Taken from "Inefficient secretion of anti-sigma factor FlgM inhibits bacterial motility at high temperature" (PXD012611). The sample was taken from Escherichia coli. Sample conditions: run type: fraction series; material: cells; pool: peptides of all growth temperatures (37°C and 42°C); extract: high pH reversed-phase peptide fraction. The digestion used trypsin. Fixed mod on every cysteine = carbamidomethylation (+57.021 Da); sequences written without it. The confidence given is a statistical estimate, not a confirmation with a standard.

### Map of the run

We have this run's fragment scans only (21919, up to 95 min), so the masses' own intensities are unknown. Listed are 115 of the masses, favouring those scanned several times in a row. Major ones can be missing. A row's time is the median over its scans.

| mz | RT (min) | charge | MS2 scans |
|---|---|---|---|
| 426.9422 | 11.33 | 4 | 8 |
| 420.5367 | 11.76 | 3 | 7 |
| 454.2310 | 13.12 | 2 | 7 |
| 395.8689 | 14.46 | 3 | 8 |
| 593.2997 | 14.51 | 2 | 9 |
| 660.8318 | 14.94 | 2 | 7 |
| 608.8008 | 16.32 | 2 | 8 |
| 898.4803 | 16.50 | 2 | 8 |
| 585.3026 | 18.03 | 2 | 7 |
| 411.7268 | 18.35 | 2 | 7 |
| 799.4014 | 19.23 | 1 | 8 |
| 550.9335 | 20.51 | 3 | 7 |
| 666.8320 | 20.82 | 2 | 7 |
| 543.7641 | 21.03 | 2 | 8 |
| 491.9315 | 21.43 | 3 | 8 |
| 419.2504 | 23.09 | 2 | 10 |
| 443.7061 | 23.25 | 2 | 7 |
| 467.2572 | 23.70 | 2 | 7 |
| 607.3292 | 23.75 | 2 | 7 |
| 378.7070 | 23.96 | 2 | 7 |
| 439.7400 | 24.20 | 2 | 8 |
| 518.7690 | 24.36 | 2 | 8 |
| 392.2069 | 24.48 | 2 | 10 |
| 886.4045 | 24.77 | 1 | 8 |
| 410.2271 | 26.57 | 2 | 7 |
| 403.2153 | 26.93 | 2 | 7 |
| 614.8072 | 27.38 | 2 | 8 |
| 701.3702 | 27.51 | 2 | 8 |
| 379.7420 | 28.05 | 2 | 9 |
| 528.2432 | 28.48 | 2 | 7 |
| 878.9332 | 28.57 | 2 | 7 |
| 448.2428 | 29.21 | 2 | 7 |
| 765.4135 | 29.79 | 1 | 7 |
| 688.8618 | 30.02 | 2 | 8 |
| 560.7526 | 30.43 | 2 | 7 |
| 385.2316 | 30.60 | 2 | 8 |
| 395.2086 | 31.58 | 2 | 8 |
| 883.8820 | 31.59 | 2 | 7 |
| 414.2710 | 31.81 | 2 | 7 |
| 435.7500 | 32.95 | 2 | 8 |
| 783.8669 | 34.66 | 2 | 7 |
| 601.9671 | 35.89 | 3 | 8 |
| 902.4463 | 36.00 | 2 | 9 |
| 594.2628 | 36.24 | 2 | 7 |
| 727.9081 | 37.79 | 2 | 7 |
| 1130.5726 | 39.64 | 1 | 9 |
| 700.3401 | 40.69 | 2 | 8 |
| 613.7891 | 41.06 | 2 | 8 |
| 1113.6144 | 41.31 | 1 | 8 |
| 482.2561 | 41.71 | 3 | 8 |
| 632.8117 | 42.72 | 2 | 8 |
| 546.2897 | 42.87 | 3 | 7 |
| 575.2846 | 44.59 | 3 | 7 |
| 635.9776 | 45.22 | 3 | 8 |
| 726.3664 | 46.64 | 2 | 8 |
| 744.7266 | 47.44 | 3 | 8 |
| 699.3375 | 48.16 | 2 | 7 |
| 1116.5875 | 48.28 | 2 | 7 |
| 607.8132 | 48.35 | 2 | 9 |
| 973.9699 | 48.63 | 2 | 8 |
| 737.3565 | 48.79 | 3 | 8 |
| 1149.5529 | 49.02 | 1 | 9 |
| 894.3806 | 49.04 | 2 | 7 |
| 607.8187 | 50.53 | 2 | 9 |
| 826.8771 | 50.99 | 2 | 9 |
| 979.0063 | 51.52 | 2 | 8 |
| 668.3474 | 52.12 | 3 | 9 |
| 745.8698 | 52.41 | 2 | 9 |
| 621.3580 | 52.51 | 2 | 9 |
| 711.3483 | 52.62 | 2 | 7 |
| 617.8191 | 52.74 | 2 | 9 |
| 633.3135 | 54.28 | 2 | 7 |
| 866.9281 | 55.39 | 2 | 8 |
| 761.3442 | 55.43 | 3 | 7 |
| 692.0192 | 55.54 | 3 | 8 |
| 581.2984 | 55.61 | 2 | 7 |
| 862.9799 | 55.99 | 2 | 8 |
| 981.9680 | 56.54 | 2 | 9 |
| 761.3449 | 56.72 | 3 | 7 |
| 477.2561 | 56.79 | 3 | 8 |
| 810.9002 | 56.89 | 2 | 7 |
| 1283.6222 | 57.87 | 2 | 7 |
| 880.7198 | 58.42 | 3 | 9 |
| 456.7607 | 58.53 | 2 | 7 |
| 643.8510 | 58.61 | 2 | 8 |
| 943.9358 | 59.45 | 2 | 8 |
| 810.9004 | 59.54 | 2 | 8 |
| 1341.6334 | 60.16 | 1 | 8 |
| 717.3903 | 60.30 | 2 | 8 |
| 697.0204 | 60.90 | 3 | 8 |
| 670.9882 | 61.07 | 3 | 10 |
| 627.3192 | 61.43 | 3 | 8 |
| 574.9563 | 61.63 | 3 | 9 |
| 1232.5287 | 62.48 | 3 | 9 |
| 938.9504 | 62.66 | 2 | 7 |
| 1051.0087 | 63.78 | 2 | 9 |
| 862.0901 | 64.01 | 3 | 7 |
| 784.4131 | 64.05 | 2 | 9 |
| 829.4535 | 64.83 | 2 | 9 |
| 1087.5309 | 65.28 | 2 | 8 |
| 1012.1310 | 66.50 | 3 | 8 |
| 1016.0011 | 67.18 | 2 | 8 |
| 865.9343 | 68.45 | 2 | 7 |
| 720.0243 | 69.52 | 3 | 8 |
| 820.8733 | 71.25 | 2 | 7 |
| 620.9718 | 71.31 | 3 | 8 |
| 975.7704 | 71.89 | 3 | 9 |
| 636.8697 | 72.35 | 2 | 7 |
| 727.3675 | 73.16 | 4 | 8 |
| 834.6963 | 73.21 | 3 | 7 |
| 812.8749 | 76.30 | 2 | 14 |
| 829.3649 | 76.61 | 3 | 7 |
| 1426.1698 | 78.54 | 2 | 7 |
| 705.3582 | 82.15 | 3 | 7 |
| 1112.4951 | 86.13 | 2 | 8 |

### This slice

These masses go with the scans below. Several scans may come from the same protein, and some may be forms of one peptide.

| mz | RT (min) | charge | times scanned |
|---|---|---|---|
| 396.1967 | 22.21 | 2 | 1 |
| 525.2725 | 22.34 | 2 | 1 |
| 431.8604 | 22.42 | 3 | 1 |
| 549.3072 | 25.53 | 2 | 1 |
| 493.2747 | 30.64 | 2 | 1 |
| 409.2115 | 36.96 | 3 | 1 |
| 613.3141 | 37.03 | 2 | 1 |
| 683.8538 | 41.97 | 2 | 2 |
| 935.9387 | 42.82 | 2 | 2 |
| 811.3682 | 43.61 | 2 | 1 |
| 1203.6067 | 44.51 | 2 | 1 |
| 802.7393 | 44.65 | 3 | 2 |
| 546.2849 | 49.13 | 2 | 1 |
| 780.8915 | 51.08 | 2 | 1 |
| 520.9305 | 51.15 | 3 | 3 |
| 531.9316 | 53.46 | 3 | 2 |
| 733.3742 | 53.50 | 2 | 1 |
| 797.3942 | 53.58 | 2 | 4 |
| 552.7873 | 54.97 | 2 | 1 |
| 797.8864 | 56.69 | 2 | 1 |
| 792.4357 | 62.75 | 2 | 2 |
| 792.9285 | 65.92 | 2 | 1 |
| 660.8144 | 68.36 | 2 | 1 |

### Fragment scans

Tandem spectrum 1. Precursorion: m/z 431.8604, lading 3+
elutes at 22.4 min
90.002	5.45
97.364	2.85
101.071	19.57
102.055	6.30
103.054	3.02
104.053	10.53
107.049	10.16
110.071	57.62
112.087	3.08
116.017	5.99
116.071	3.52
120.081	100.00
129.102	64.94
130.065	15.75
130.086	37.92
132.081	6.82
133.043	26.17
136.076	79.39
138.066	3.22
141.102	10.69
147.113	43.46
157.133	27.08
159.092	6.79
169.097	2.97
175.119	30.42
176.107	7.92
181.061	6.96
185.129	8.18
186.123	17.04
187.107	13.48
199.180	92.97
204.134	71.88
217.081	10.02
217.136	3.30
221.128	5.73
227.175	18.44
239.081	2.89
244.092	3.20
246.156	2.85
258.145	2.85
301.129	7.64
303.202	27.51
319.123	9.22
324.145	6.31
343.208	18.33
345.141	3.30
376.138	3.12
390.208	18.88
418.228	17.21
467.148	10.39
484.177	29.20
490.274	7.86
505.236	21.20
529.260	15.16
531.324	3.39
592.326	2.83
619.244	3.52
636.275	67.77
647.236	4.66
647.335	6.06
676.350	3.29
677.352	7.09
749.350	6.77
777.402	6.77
What it could be:
1. CWHYTQDVGK (secure, 99%)
Peak labels: [(101.07, "imm(Q)"), (110.07, "imm(H)"), (129.10, "y1-H2O"), (130.09, "y1-NH3"), (133.04, "a1"), (136.08, "imm(Y)"), (147.11, "y1"), (159.09, "imm(W)"), (186.12, "y2-H2O"), (187.11, "y2-NH3"), (204.13, "y2"), (303.20, "y3"), (319.12, "a2"), (345.14, "internal TQD"), (418.23, "y4"), (484.18, "b3"), (529.26, "y5-NH3"), (619.24, "a4"), (647.24, "b4"), (647.34, "y6")]

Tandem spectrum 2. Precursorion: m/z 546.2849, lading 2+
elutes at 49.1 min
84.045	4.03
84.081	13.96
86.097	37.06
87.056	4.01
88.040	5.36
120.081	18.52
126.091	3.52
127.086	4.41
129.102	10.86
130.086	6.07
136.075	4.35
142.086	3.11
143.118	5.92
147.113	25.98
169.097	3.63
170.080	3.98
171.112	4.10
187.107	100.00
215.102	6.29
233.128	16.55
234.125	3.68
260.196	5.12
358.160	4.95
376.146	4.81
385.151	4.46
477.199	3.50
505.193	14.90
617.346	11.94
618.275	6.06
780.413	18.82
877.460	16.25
What it could be:
1. DVPYDEIIK (secure, 99%)
Peak labels: [(84.05, "imm(E-H2O)"), (84.08, "imm(K-NH3)"), (86.10, "imm(L/I)"), (88.04, "a1"), (129.10, "y1-H2O"), (130.09, "y1-NH3"), (136.08, "imm(Y)"), (147.11, "y1"), (187.11, "a2"), (215.10, "b2"), (260.20, "y2"), (358.16, "internal DEI"), (376.15, "internal PYD"), (505.19, "internal PYDE"), (617.35, "y5"), (618.28, "internal PYDEI"), (780.41, "y6"), (877.46, "y7")]

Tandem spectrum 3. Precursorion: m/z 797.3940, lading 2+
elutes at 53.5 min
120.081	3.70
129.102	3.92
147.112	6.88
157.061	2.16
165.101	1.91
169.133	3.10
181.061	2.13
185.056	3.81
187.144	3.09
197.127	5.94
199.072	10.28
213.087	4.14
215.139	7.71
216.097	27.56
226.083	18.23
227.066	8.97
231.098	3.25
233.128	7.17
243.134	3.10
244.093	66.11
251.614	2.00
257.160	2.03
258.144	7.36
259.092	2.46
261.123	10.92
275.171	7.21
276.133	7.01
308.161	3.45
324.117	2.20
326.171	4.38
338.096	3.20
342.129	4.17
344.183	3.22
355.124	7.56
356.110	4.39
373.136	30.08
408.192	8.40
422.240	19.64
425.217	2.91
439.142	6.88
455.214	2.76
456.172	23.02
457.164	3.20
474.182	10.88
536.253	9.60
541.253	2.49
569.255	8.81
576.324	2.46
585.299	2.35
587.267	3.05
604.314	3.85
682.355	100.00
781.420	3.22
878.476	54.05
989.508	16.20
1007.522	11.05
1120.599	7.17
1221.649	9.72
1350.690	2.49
What it could be:
1. NEETLEPVPYFQK (secure, 99%)
Peak labels: [(120.08, "imm(F)"), (129.10, "y1-H2O"), (147.11, "y1"), (169.13, "internal PV-CO"), (187.14, "internal TL-CO"), (197.13, "internal PV"), (213.09, "internal ET-H2O"), (215.14, "internal TL"), (216.10, "a2"), (226.08, "b2-H2O"), (227.07, "b2-NH3"), (231.10, "internal ET"), (233.13, "internal PY-CO"), (243.13, "internal LE"), (244.09, "b2"), (257.16, "y2-H2O"), (258.14, "y2-NH3"), (259.09, "internal EE"), (261.12, "internal PY"), (275.17, "y2"), (276.13, "internal FQ"), (308.16, "internal EPV-H2O"), (326.17, "internal EPV"), (344.18, "internal ETL"), (355.12, "b3-H2O"), (356.11, "b3-NH3"), (373.14, "b3"), (408.19, "internal PYF"), (422.24, "y3"), (456.17, "b4-H2O"), (474.18, "b4"), (536.25, "internal PYFQ"), (569.26, "b5-H2O"), (585.30, "y4"), (587.27, "b5"), (604.31, "internal PVPYF"), (682.36, "y5"), (781.42, "y6"), (878.48, "y7"), (989.51, "y8-H2O"), (1007.52, "y8"), (1120.60, "y9"), (1221.65, "y10"), (1350.69, "y11")]

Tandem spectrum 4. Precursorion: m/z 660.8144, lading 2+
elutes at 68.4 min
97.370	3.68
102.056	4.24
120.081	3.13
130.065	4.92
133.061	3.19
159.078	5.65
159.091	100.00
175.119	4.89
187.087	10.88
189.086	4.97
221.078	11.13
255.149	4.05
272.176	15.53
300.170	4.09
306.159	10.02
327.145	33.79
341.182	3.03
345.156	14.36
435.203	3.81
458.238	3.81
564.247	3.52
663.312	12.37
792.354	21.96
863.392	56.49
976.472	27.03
What it could be:
1. ASWLAEVEEMR (secure, 99%)
Peak labels: [(102.06, "imm(E)"), (159.08, "b2"), (159.09, "imm(W)"), (175.12, "y1"), (272.18, "internal WL-CO"), (300.17, "internal WL"), (306.16, "y2"), (327.15, "b3-H2O"), (345.16, "b3"), (435.20, "y3"), (458.24, "b4"), (564.25, "y4"), (663.31, "y5"), (792.35, "y6"), (863.39, "y7"), (976.47, "y8")]

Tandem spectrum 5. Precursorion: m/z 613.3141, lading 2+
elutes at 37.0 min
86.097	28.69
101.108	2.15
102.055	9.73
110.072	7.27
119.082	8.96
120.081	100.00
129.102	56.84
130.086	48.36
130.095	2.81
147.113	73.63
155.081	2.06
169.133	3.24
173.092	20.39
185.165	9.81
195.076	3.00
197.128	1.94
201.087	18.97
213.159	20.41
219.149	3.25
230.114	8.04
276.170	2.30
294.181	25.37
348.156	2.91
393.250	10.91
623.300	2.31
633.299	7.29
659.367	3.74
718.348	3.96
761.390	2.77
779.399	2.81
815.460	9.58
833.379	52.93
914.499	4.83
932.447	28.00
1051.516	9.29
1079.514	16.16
What it could be:
1. AEFVRDDVFK (secure, 99%)
Peak labels: [(101.11, "imm(K)"), (102.06, "imm(E)"), (120.08, "imm(F)"), (129.10, "y1-H2O"), (130.09, "y1-NH3"), (147.11, "y1"), (173.09, "a2"), (201.09, "b2"), (276.17, "y2-H2O"), (294.18, "y2"), (348.16, "b3"), (393.25, "y3"), (623.30, "y5"), (718.35, "b6"), (761.39, "y6-H2O"), (779.40, "y6"), (833.38, "b7"), (932.45, "b8"), (1051.52, "a9"), (1079.51, "b9")]

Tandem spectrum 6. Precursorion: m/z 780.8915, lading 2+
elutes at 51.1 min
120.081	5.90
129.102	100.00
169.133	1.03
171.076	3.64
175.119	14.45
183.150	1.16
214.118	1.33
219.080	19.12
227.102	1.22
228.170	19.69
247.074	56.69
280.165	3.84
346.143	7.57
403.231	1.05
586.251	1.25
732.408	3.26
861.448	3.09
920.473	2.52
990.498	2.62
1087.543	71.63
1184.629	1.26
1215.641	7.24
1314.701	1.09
What it could be:
1. DMVKPEEMVVLDR (secure, 99%)
Peak labels: [(175.12, "y1"), (219.08, "a2"), (227.10, "internal PE"), (228.17, "internal VK"), (247.07, "b2"), (346.14, "b3"), (403.23, "y3"), (586.25, "internal PEEMV"), (732.41, "y6"), (861.45, "y7"), (990.50, "y8"), (1087.54, "y9"), (1215.64, "y10"), (1314.70, "y11")]

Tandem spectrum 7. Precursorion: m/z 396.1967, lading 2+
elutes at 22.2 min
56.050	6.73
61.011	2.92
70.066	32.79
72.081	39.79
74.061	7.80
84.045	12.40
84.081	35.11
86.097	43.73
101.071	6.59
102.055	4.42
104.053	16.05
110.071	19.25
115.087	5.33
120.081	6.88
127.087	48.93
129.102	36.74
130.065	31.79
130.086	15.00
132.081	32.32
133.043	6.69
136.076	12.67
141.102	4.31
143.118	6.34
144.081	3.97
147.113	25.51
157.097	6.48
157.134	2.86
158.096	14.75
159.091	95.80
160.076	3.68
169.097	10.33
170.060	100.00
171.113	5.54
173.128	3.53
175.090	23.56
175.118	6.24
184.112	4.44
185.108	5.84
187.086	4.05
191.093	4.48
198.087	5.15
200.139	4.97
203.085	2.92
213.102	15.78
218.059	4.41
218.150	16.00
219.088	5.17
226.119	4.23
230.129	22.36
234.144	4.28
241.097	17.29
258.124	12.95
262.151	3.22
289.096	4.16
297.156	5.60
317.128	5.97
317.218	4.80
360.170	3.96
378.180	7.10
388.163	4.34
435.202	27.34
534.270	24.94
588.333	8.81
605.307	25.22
What it could be:
1. WAVGCAK (secure, 99%)
Peak labels: [(72.08, "imm(V)"), (84.08, "imm(K-NH3)"), (129.10, "y1-H2O"), (130.09, "y1-NH3"), (133.04, "imm(C(cam))"), (147.11, "y1"), (159.09, "imm(W)"), (200.14, "y2-H2O"), (218.15, "y2"), (230.13, "a2"), (258.12, "b2"), (289.10, "internal GCA"), (317.13, "internal VGC"), (360.17, "y3-H2O"), (378.18, "y3"), (388.16, "internal AVGC"), (435.20, "y4"), (534.27, "y5"), (605.31, "y6")]

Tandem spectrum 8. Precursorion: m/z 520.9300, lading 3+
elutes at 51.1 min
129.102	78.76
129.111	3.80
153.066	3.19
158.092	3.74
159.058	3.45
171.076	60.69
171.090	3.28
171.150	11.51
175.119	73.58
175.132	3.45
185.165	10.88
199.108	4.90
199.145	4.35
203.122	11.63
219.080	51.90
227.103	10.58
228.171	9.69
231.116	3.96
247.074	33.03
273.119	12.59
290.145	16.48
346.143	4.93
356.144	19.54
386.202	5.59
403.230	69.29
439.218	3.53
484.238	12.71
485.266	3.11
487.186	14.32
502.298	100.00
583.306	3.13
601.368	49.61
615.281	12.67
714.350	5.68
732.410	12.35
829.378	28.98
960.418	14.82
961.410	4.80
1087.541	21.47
The same neutral mass as scan 6, in a different charge state and at about the same time. Recurring here: that scan's b2, b3, y1, y3, y6 and y9.
What it could be:
1. DMVKPEEMVVLDR (secure, 99%)
Peak labels: [(158.09, "y1-NH3"), (171.15, "internal VV-CO"), (175.12, "y1"), (199.11, "internal PE-CO"), (199.15, "internal VV"), (203.12, "internal MV-CO"), (219.08, "a2"), (227.10, "internal PE"), (228.17, "internal VK"), (231.12, "internal MV"), (247.07, "b2"), (273.12, "y2-NH3"), (290.15, "y2"), (346.14, "b3"), (356.14, "internal PEE"), (386.20, "y3-NH3"), (403.23, "y3"), (484.24, "internal KPEE"), (485.27, "y4-NH3"), (487.19, "internal PEEM"), (502.30, "y4"), (601.37, "y5"), (732.41, "y6"), (829.38, "b7"), (960.42, "b8"), (1087.54, "y9")]

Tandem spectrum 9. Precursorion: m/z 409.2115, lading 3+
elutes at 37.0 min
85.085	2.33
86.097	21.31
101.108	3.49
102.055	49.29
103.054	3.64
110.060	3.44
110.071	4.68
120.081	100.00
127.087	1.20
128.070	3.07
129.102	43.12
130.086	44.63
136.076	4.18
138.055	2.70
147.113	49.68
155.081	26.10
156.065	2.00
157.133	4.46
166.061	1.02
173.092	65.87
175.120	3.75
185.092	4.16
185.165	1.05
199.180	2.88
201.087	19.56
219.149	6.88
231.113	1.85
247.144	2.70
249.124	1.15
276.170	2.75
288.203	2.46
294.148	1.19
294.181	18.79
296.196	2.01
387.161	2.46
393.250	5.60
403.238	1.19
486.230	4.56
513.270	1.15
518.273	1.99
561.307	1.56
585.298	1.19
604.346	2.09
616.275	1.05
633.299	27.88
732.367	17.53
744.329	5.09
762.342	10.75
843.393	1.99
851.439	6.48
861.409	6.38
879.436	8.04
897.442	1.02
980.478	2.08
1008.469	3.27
The same neutral mass as scan 5, at another charge and at about the same time. Shared peaks include scan 5's b2, y1, y2 and y3.
What it could be:
1. AEFVRDDVFK (probable, 90%)
Peak labels: [(101.11, "imm(K)"), (102.06, "imm(E)"), (120.08, "imm(F)"), (129.10, "y1-H2O"), (130.09, "y1-NH3"), (147.11, "y1"), (173.09, "a2"), (201.09, "b2"), (219.15, "internal FV-CO"), (247.14, "internal FV"), (276.17, "y2-H2O"), (294.18, "y2"), (387.16, "internal RDD"), (393.25, "y3"), (486.23, "internal VRDD"), (513.27, "y8(2+)"), (518.27, "internal FVRD")]

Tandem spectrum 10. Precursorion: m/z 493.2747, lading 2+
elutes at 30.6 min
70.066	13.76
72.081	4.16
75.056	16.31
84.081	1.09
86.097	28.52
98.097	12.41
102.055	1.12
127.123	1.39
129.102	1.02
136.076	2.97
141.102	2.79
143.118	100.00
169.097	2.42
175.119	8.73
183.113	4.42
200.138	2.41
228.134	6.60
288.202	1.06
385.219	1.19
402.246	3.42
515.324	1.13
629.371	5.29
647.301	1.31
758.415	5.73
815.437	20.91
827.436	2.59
What it could be:
1. INENLVQR (secure, 99%)
Peak labels: [(72.08, "imm(V)"), (86.10, "imm(L/I)"), (102.06, "imm(E)"), (175.12, "y1"), (200.14, "a2"), (228.13, "b2"), (385.22, "y3-NH3"), (402.25, "y3"), (629.37, "y5"), (758.42, "y6")]

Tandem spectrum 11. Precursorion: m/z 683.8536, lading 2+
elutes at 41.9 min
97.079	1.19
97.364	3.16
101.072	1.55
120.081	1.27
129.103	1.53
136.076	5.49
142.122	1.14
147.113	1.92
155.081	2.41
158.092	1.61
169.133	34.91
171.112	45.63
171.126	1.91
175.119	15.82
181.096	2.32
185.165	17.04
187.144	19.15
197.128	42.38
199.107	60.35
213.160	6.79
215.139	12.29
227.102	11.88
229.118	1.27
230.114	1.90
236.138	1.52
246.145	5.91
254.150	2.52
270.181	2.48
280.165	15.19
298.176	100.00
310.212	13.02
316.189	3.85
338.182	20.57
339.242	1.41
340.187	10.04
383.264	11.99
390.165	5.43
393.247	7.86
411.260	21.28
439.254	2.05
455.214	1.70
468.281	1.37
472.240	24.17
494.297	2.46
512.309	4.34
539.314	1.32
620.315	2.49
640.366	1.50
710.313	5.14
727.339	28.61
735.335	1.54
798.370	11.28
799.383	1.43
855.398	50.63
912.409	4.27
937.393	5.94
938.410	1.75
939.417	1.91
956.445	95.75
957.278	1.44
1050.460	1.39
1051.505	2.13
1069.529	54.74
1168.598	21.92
What it could be: no reliable match

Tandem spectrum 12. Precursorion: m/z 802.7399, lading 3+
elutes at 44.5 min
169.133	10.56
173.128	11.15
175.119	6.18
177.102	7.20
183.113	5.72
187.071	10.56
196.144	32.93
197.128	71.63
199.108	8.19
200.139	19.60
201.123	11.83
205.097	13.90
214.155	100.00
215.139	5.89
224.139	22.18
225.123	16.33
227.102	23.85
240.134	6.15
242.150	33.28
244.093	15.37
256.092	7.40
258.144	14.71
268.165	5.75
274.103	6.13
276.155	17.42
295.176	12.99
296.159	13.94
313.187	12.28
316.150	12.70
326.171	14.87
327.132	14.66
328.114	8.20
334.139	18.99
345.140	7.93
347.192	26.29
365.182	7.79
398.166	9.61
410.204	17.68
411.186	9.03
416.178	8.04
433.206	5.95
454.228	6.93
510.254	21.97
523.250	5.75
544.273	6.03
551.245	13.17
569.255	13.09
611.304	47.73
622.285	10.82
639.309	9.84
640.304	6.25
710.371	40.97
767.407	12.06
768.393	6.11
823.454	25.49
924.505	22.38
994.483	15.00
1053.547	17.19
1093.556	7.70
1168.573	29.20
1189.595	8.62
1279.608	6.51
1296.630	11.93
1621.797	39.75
What it could be:
1. QLADGTAKPEVQDETLVTYAEK (secure, 99%)
Peak labels: [(173.13, "internal VT-CO"), (183.11, "internal VT-H2O"), (187.07, "internal AD"), (197.13, "internal TL-H2O"), (199.11, "internal PE-CO"), (200.14, "internal AK"), (201.12, "internal VT"), (214.16, "a2"), (215.14, "internal TL"), (224.14, "b2-H2O"), (225.12, "b2-NH3"), (227.10, "internal PE"), (242.15, "b2"), (244.09, "internal QD"), (256.09, "internal DGT-H2O"), (258.14, "y2-H2O"), (274.10, "internal DGT"), (276.16, "y2"), (295.18, "b3-H2O"), (296.16, "b3-NH3"), (313.19, "b3"), (326.17, "internal PEV"), (345.14, "internal ADGT"), (347.19, "y3"), (410.20, "b4-H2O"), (411.19, "b4-NH3"), (454.23, "internal PEVQ"), (510.25, "y4"), (569.26, "b6-NH3"), (611.30, "y5"), (639.31, "b7-H2O"), (710.37, "y6"), (767.41, "b8-H2O"), (768.39, "b8-NH3"), (823.45, "y7"), (924.51, "y8"), (994.48, "b10-NH3"), (1053.55, "y9"), (1093.56, "b11-NH3"), (1168.57, "y10"), (1279.61, "y11-NH3"), (1296.63, "y11"), (1621.80, "y14")]

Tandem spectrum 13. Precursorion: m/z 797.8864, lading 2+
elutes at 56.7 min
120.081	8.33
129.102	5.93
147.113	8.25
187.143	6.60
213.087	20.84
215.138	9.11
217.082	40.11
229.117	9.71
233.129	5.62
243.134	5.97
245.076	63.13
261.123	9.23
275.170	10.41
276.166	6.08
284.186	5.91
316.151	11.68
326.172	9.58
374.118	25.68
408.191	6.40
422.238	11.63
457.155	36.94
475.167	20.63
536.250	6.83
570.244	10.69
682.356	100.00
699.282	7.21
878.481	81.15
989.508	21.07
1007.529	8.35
Against scan 3, this peptide measures about 0.98 Da heavier. The peaks in common include scan 3's y1, y2, y3, y5, y7 and y8. Shifted by that mass: that scan's b2 to 245.08, b3 to 374.12, b4 to 475.17.
What it could be:
1. N[Deamidated]EETLEPVPYFQK (secure, 99%)
Peak labels: [(120.08, "imm(F)"), (129.10, "y1-H2O"), (147.11, "y1"), (187.14, "internal TL-CO"), (215.14, "internal TL"), (217.08, "a2"), (233.13, "internal PY-CO"), (243.13, "internal LE"), (245.08, "b2"), (261.12, "internal PY"), (275.17, "y2"), (326.17, "internal EPV"), (374.12, "b3"), (408.19, "internal PYF"), (422.24, "y3"), (457.16, "b4-H2O"), (475.17, "b4"), (536.25, "internal PYFQ"), (570.24, "b5-H2O"), (682.36, "y5"), (699.28, "b6-H2O"), (878.48, "y7"), (989.51, "y8-H2O"), (1007.53, "y8")]

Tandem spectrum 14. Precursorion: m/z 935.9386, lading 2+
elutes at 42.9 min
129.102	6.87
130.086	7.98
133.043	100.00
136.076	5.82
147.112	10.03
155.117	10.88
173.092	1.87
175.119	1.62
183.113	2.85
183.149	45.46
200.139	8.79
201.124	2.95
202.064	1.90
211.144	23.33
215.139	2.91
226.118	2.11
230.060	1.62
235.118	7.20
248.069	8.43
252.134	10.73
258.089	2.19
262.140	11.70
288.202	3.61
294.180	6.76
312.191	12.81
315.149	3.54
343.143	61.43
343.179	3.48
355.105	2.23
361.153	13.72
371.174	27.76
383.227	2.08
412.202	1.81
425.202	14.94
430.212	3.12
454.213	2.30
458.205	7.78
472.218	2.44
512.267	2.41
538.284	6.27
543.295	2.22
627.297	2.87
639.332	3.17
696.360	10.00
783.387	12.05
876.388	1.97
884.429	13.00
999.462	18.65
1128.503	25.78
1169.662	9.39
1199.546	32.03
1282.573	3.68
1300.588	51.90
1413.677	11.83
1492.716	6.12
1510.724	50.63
What it could be:
1. LSCPITAEDTSGTLYDK (secure, 99%)
Peak labels: [(129.10, "y1-H2O"), (130.09, "y1-NH3"), (133.04, "imm(C(cam))"), (136.08, "imm(Y)"), (147.11, "y1"), (173.09, "internal TA"), (183.11, "b2-H2O"), (183.15, "internal PI-CO"), (201.12, "b2"), (211.14, "internal PI"), (215.14, "internal IT"), (230.06, "internal SC-H2O"), (248.07, "internal SC"), (258.09, "internal CP"), (262.14, "y2"), (294.18, "internal PIT-H2O"), (312.19, "internal PIT"), (343.14, "b3-H2O"), (361.15, "b3"), (371.17, "internal CPI"), (383.23, "internal PITA"), (425.20, "y3"), (430.21, "a4"), (458.21, "b4"), (472.22, "internal CPIT"), (512.27, "internal PITAE"), (538.28, "y4"), (627.30, "internal PITAED"), (639.33, "y5"), (696.36, "y6"), (783.39, "y7"), (884.43, "y8"), (999.46, "y9"), (1128.50, "y10"), (1199.55, "y11"), (1282.57, "y12-H2O"), (1300.59, "y12"), (1413.68, "y13"), (1492.72, "y14-H2O"), (1510.72, "y14")]

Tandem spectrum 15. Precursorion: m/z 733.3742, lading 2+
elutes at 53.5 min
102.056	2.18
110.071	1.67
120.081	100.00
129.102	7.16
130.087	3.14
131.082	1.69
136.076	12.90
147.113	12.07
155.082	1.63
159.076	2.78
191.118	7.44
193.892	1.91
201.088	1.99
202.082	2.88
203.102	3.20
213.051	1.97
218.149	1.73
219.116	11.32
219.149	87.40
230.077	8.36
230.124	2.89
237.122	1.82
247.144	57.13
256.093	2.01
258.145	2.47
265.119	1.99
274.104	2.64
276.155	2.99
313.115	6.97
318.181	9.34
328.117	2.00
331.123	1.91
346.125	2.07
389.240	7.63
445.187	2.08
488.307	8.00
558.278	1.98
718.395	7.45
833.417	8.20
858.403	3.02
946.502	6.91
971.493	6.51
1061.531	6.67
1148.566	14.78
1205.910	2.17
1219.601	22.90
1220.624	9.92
What it could be:
1. VFASDIDTEVLEK (secure, 99%)
Peak labels: [(102.06, "imm(E)"), (120.08, "imm(F)"), (129.10, "y1-H2O"), (130.09, "y1-NH3"), (131.08, "internal AS-CO"), (147.11, "y1"), (159.08, "internal AS"), (219.15, "a2"), (247.14, "b2"), (256.09, "internal ASD-H2O"), (258.15, "y2-H2O"), (274.10, "internal ASD"), (276.16, "y2"), (318.18, "b3"), (346.13, "internal DTE"), (389.24, "y3"), (488.31, "y4"), (718.40, "y6"), (833.42, "y7"), (946.50, "y8"), (1061.53, "y9"), (1148.57, "y10"), (1219.60, "y11")]

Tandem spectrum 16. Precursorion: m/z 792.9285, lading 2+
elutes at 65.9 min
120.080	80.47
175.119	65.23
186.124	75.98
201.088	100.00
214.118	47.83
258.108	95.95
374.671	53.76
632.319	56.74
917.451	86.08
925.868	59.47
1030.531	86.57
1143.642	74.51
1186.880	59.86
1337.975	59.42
What it could be:
1. AEGALLIN[Deamidated]AVGVDDVK (probable, 85%)
Peak labels: [(201.09, "b2"), (258.11, "b3"), (632.32, "y6"), (917.45, "y9"), (1030.53, "y10"), (1143.64, "y11")]

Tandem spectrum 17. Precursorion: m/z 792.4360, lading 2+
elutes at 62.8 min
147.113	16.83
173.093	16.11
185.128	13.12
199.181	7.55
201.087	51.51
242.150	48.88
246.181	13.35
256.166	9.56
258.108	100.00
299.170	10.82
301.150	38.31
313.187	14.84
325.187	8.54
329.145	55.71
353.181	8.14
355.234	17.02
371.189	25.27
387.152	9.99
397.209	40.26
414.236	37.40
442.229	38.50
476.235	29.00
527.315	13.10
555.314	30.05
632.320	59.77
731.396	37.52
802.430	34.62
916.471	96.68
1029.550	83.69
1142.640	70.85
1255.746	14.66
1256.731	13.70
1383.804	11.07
Against scan 16, the neutral mass is about 0.98 Da lighter. The peaks in common include that scan's b2, b3 and y6. Shifted by that mass: scan 16's y9 to 916.47, y10 to 1029.55, y11 to 1142.64.
What it could be:
1. AEGALLINAVGVDDVK (secure, 99%)
Peak labels: [(147.11, "y1"), (173.09, "a2"), (185.13, "internal AL"), (201.09, "b2"), (242.15, "internal GAL"), (246.18, "y2"), (256.17, "internal VGV"), (258.11, "b3"), (299.17, "internal INA"), (301.15, "a4"), (329.15, "b4"), (355.23, "internal GALL"), (387.15, "internal GVDD"), (414.24, "a5"), (442.23, "b5"), (476.24, "y4"), (527.32, "a6"), (555.31, "b6"), (632.32, "y6"), (731.40, "y7"), (802.43, "y8"), (916.47, "y9"), (1029.55, "y10"), (1142.64, "y11")]

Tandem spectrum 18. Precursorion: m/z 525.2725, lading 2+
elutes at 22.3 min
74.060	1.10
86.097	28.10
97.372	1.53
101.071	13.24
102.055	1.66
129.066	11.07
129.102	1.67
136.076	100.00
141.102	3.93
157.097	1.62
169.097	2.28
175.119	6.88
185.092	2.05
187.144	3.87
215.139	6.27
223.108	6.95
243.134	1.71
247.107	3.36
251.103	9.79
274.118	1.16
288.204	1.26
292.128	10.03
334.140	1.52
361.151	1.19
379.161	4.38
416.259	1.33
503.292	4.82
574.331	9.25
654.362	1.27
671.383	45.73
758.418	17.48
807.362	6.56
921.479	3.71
What it could be:
1. GAYSPASQIR (secure, 99%)
Peak labels: [(86.10, "imm(L/I)"), (101.07, "a2"), (129.07, "b2"), (136.08, "imm(Y)"), (141.10, "internal PA-CO"), (157.10, "internal SP-CO"), (169.10, "internal PA"), (175.12, "y1"), (185.09, "internal SP"), (223.11, "internal YS-CO"), (251.10, "internal YS"), (274.12, "b3-H2O"), (288.20, "y2"), (292.13, "b3"), (361.15, "b4-H2O"), (379.16, "b4"), (416.26, "y3"), (503.29, "y4"), (574.33, "y5"), (654.36, "y6-NH3"), (671.38, "y6"), (758.42, "y7"), (921.48, "y8")]

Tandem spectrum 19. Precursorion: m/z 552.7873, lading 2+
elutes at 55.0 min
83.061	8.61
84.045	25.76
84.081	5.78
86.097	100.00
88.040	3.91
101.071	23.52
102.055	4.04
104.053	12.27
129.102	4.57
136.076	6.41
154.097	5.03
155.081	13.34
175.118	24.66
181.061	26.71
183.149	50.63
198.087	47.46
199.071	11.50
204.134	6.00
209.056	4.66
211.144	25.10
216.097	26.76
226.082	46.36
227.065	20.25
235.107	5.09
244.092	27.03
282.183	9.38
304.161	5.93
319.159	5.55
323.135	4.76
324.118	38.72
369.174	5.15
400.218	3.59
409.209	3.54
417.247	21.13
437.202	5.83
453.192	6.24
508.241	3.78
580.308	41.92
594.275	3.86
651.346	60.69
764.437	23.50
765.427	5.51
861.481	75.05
What it could be:
1. QDPLAYLER (secure, 99%)
Peak labels: [(84.05, "imm(E-H2O)"), (86.10, "imm(L/I)"), (88.04, "imm(D)"), (101.07, "a1"), (102.06, "imm(E)"), (136.08, "imm(Y)"), (175.12, "y1"), (183.15, "internal PL-CO"), (211.14, "internal PL"), (216.10, "a2"), (226.08, "b2-H2O"), (227.07, "b2-NH3"), (235.11, "internal AY"), (244.09, "b2"), (282.18, "internal PLA"), (304.16, "y2"), (323.14, "b3-H2O"), (324.12, "b3-NH3"), (400.22, "y3-NH3"), (417.25, "y3"), (437.20, "b4-NH3"), (508.24, "b5-NH3"), (580.31, "y4"), (651.35, "y5"), (861.48, "y7")]

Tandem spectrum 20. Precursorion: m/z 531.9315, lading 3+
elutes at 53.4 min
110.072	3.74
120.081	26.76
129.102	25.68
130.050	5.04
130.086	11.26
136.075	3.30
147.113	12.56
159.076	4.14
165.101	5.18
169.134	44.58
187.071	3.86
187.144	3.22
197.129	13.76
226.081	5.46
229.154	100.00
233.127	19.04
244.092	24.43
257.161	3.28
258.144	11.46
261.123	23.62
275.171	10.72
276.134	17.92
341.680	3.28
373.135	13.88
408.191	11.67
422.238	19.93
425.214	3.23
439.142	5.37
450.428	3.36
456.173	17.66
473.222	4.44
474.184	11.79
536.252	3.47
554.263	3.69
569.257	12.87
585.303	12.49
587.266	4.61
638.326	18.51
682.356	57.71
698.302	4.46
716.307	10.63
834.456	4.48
The same neutral mass as scan 3, in a different charge state and at about the same time. Shared peaks include that scan's b3, b4, b5, y1, y2, y3, y4 and y5.
What it could be:
1. NEETLEPVPYFQK (secure, 98%)
Peak labels: [(120.08, "imm(F)"), (129.10, "y1-H2O"), (130.09, "y1-NH3"), (136.08, "imm(Y)"), (147.11, "y1"), (169.13, "internal PV-CO"), (197.13, "internal PV"), (226.08, "b2-H2O"), (233.13, "internal PY-CO"), (244.09, "b2"), (257.16, "y2-H2O"), (258.14, "y2-NH3"), (261.12, "internal PY"), (275.17, "y2"), (276.13, "internal FQ"), (341.68, "y5(2+)"), (373.14, "b3"), (408.19, "internal PYF"), (422.24, "y3"), (456.17, "b4-H2O"), (473.22, "internal EETL"), (474.18, "b4"), (536.25, "internal PYFQ"), (569.26, "b5-H2O"), (585.30, "y4"), (587.27, "b5"), (682.36, "y5"), (698.30, "b6-H2O"), (716.31, "b6")]

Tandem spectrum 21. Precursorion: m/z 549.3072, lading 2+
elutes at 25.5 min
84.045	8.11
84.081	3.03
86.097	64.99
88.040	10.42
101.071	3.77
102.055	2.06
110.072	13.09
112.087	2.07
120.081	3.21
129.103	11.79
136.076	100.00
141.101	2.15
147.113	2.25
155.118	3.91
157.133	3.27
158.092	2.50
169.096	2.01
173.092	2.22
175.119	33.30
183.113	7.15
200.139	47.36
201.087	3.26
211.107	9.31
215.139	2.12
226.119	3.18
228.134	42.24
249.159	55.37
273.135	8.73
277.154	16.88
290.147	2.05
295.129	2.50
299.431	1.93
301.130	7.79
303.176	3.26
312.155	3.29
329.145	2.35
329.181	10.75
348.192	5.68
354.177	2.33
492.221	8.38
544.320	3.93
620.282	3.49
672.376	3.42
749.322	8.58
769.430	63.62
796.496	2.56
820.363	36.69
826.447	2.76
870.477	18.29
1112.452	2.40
What it could be:
1. NLTPQQLQR (secure, 99%)
Peak labels: [(84.05, "imm(Q-NH3)"), (86.10, "imm(L/I)"), (101.07, "imm(Q)"), (112.09, "imm(R-NH3)"), (158.09, "y1-NH3"), (175.12, "y1"), (200.14, "a2"), (211.11, "b2-NH3"), (215.14, "internal LT"), (226.12, "internal PQ"), (228.13, "b2"), (303.18, "y2"), (312.16, "b3-NH3"), (329.18, "b3"), (354.18, "internal PQQ"), (544.32, "y4"), (672.38, "y5"), (769.43, "y6"), (870.48, "y7")]
Probably co-isolated: YLAEQAMDR [z=2] - b2 277.15, y2 290.15, b3 348.19, y4 492.22, y5 620.28, y6 749.32, y7 820.36

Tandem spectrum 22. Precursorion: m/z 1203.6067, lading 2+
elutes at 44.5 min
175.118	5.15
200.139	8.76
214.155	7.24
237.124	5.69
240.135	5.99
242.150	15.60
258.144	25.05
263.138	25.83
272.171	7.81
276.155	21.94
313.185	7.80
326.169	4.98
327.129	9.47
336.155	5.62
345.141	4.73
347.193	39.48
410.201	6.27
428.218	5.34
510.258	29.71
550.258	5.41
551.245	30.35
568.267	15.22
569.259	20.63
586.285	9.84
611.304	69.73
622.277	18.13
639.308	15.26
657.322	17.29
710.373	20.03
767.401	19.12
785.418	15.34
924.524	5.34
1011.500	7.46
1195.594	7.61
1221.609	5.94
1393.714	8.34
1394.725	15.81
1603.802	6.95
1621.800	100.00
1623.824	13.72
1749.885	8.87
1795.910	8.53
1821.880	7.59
Same neutral mass as scan 12, at another charge and at about the same time. Shared peaks include that scan's b2, b3, y2, y3, y4, y5, y6 and y14.
What it could be:
1. QLADGTAKPEVQDETLVTYAEK (secure, 99%)
Peak labels: [(200.14, "internal AK"), (214.16, "a2"), (242.15, "b2"), (258.14, "y2-H2O"), (276.16, "y2"), (313.19, "b3"), (326.17, "internal PEV"), (336.16, "internal TYA"), (345.14, "internal ADGT"), (347.19, "y3"), (410.20, "b4-H2O"), (428.22, "b4"), (510.26, "y4"), (568.27, "b6-H2O"), (569.26, "b6-NH3"), (586.29, "b6"), (611.30, "y5"), (639.31, "b7-H2O"), (657.32, "b7"), (710.37, "y6"), (767.40, "b8-H2O"), (785.42, "b8"), (1011.50, "b10"), (1221.61, "b12-NH3"), (1603.80, "y14-H2O"), (1621.80, "y14"), (1749.89, "y15"), (1795.91, "b17")]

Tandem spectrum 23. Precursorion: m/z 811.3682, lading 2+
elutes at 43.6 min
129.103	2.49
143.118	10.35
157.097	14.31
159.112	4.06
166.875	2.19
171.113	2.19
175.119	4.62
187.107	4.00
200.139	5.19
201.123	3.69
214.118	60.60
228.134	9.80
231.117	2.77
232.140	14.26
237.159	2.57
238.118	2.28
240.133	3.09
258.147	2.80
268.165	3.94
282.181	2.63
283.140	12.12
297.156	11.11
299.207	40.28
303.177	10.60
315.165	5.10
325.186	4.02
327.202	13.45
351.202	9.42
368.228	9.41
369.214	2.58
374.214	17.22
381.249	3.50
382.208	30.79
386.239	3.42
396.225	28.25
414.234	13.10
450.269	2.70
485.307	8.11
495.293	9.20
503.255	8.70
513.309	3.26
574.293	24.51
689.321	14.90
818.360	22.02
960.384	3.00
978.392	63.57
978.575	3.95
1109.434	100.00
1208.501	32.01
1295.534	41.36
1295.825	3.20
What it could be:
1. VGGLSVMCEDAEAAGR (secure, 99%)
Peak labels: [(129.10, "a2"), (143.12, "internal GL-CO"), (157.10, "b2"), (159.11, "internal SV-CO"), (171.11, "internal GL"), (175.12, "y1"), (187.11, "internal SV"), (201.12, "internal LS"), (214.12, "b3"), (228.13, "internal GGL"), (231.12, "internal VM"), (232.14, "y2"), (240.13, "internal GLS-H2O"), (258.15, "internal GLS"), (299.21, "a4"), (303.18, "y3"), (315.17, "internal GGLS"), (327.20, "b4"), (374.21, "y4"), (386.24, "a5"), (396.23, "b5-H2O"), (414.23, "b5"), (495.29, "b6-H2O"), (503.26, "y5"), (574.29, "y6"), (689.32, "y7"), (818.36, "y8"), (960.38, "y9-H2O"), (978.39, "y9"), (1109.43, "y10"), (1208.50, "y11"), (1295.53, "y12")]

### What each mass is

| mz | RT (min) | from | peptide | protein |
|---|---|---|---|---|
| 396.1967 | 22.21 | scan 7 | WAVGCAK | ileS |
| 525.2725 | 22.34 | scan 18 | GAYSPASQIR | rlmI |
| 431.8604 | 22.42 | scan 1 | CWHYTQDVGK | ileS |
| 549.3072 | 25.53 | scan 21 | NLTPQQLQR | cheR |
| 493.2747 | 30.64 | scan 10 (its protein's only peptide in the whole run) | INENLVQR | dlsT (rests on one peptide) |
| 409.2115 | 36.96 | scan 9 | AEFVRDDVFK | rlmI |
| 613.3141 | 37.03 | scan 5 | AEFVRDDVFK | rlmI |
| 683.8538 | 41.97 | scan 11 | unknown | - |
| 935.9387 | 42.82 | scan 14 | LSCPITAEDTSGTLYDK | fmt |
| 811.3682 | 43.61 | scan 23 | VGGLSVMCEDAEAAGR | tyrB |
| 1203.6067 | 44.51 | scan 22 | QLADGTAKPEVQDETLVTYAEK | fmt |
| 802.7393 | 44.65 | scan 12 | QLADGTAKPEVQDETLVTYAEK | fmt |
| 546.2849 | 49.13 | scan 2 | DVPYDEIIK | tolR |
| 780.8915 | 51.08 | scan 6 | DMVKPEEMVVLDR | ileS |
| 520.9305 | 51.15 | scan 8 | DMVKPEEMVVLDR | ileS |
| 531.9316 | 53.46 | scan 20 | NEETLEPVPYFQK | upp |
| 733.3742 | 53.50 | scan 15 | VFASDIDTEVLEK | cheR |
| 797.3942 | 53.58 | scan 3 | NEETLEPVPYFQK | upp |
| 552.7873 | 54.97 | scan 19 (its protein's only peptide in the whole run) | QDPLAYLER | slt (rests on one peptide) |
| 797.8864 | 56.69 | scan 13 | N[Deamidated]EETLEPVPYFQK | upp |
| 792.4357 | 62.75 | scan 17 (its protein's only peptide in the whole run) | AEGALLINAVGVDDVK | glaH (rests on one peptide) |
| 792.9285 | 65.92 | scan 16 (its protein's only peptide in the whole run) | AEGALLIN[Deamidated]AVGVDDVK | glaH (rests on one peptide) |
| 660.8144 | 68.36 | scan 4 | ASWLAEVEEMR | tyrB |

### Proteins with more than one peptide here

- Scans 1, 6, 7 and 8: 3 peptides of Isoleucine--tRNA ligase (ileS, Q8XA49). These scans cover residues 674-693 and 904-913 of its 938 residues.
- Scans 4 and 23: 2 peptides of Aromatic-amino-acid aminotransferase (tyrB, P04693). These scans cover residues 256-271 and 306-316 of its 397 residues.
- Scans 5, 9 and 18: 2 peptides of Ribosomal RNA large subunit methyltransferase I (rlmI, Q8XD85). These scans cover residues 53-62 and 273-282 of its 396 residues.
- Scans 12, 14 and 22: 2 peptides of Methionyl-tRNA formyltransferase (fmt, Q8X8F1). These scans cover residues 155-171 and 186-207 of its 315 residues.
- Scans 15 and 21: 2 peptides of Chemotaxis protein methyltransferase (cheR, P07364). These scans cover residues 150-162 and 175-183 of its 286 residues.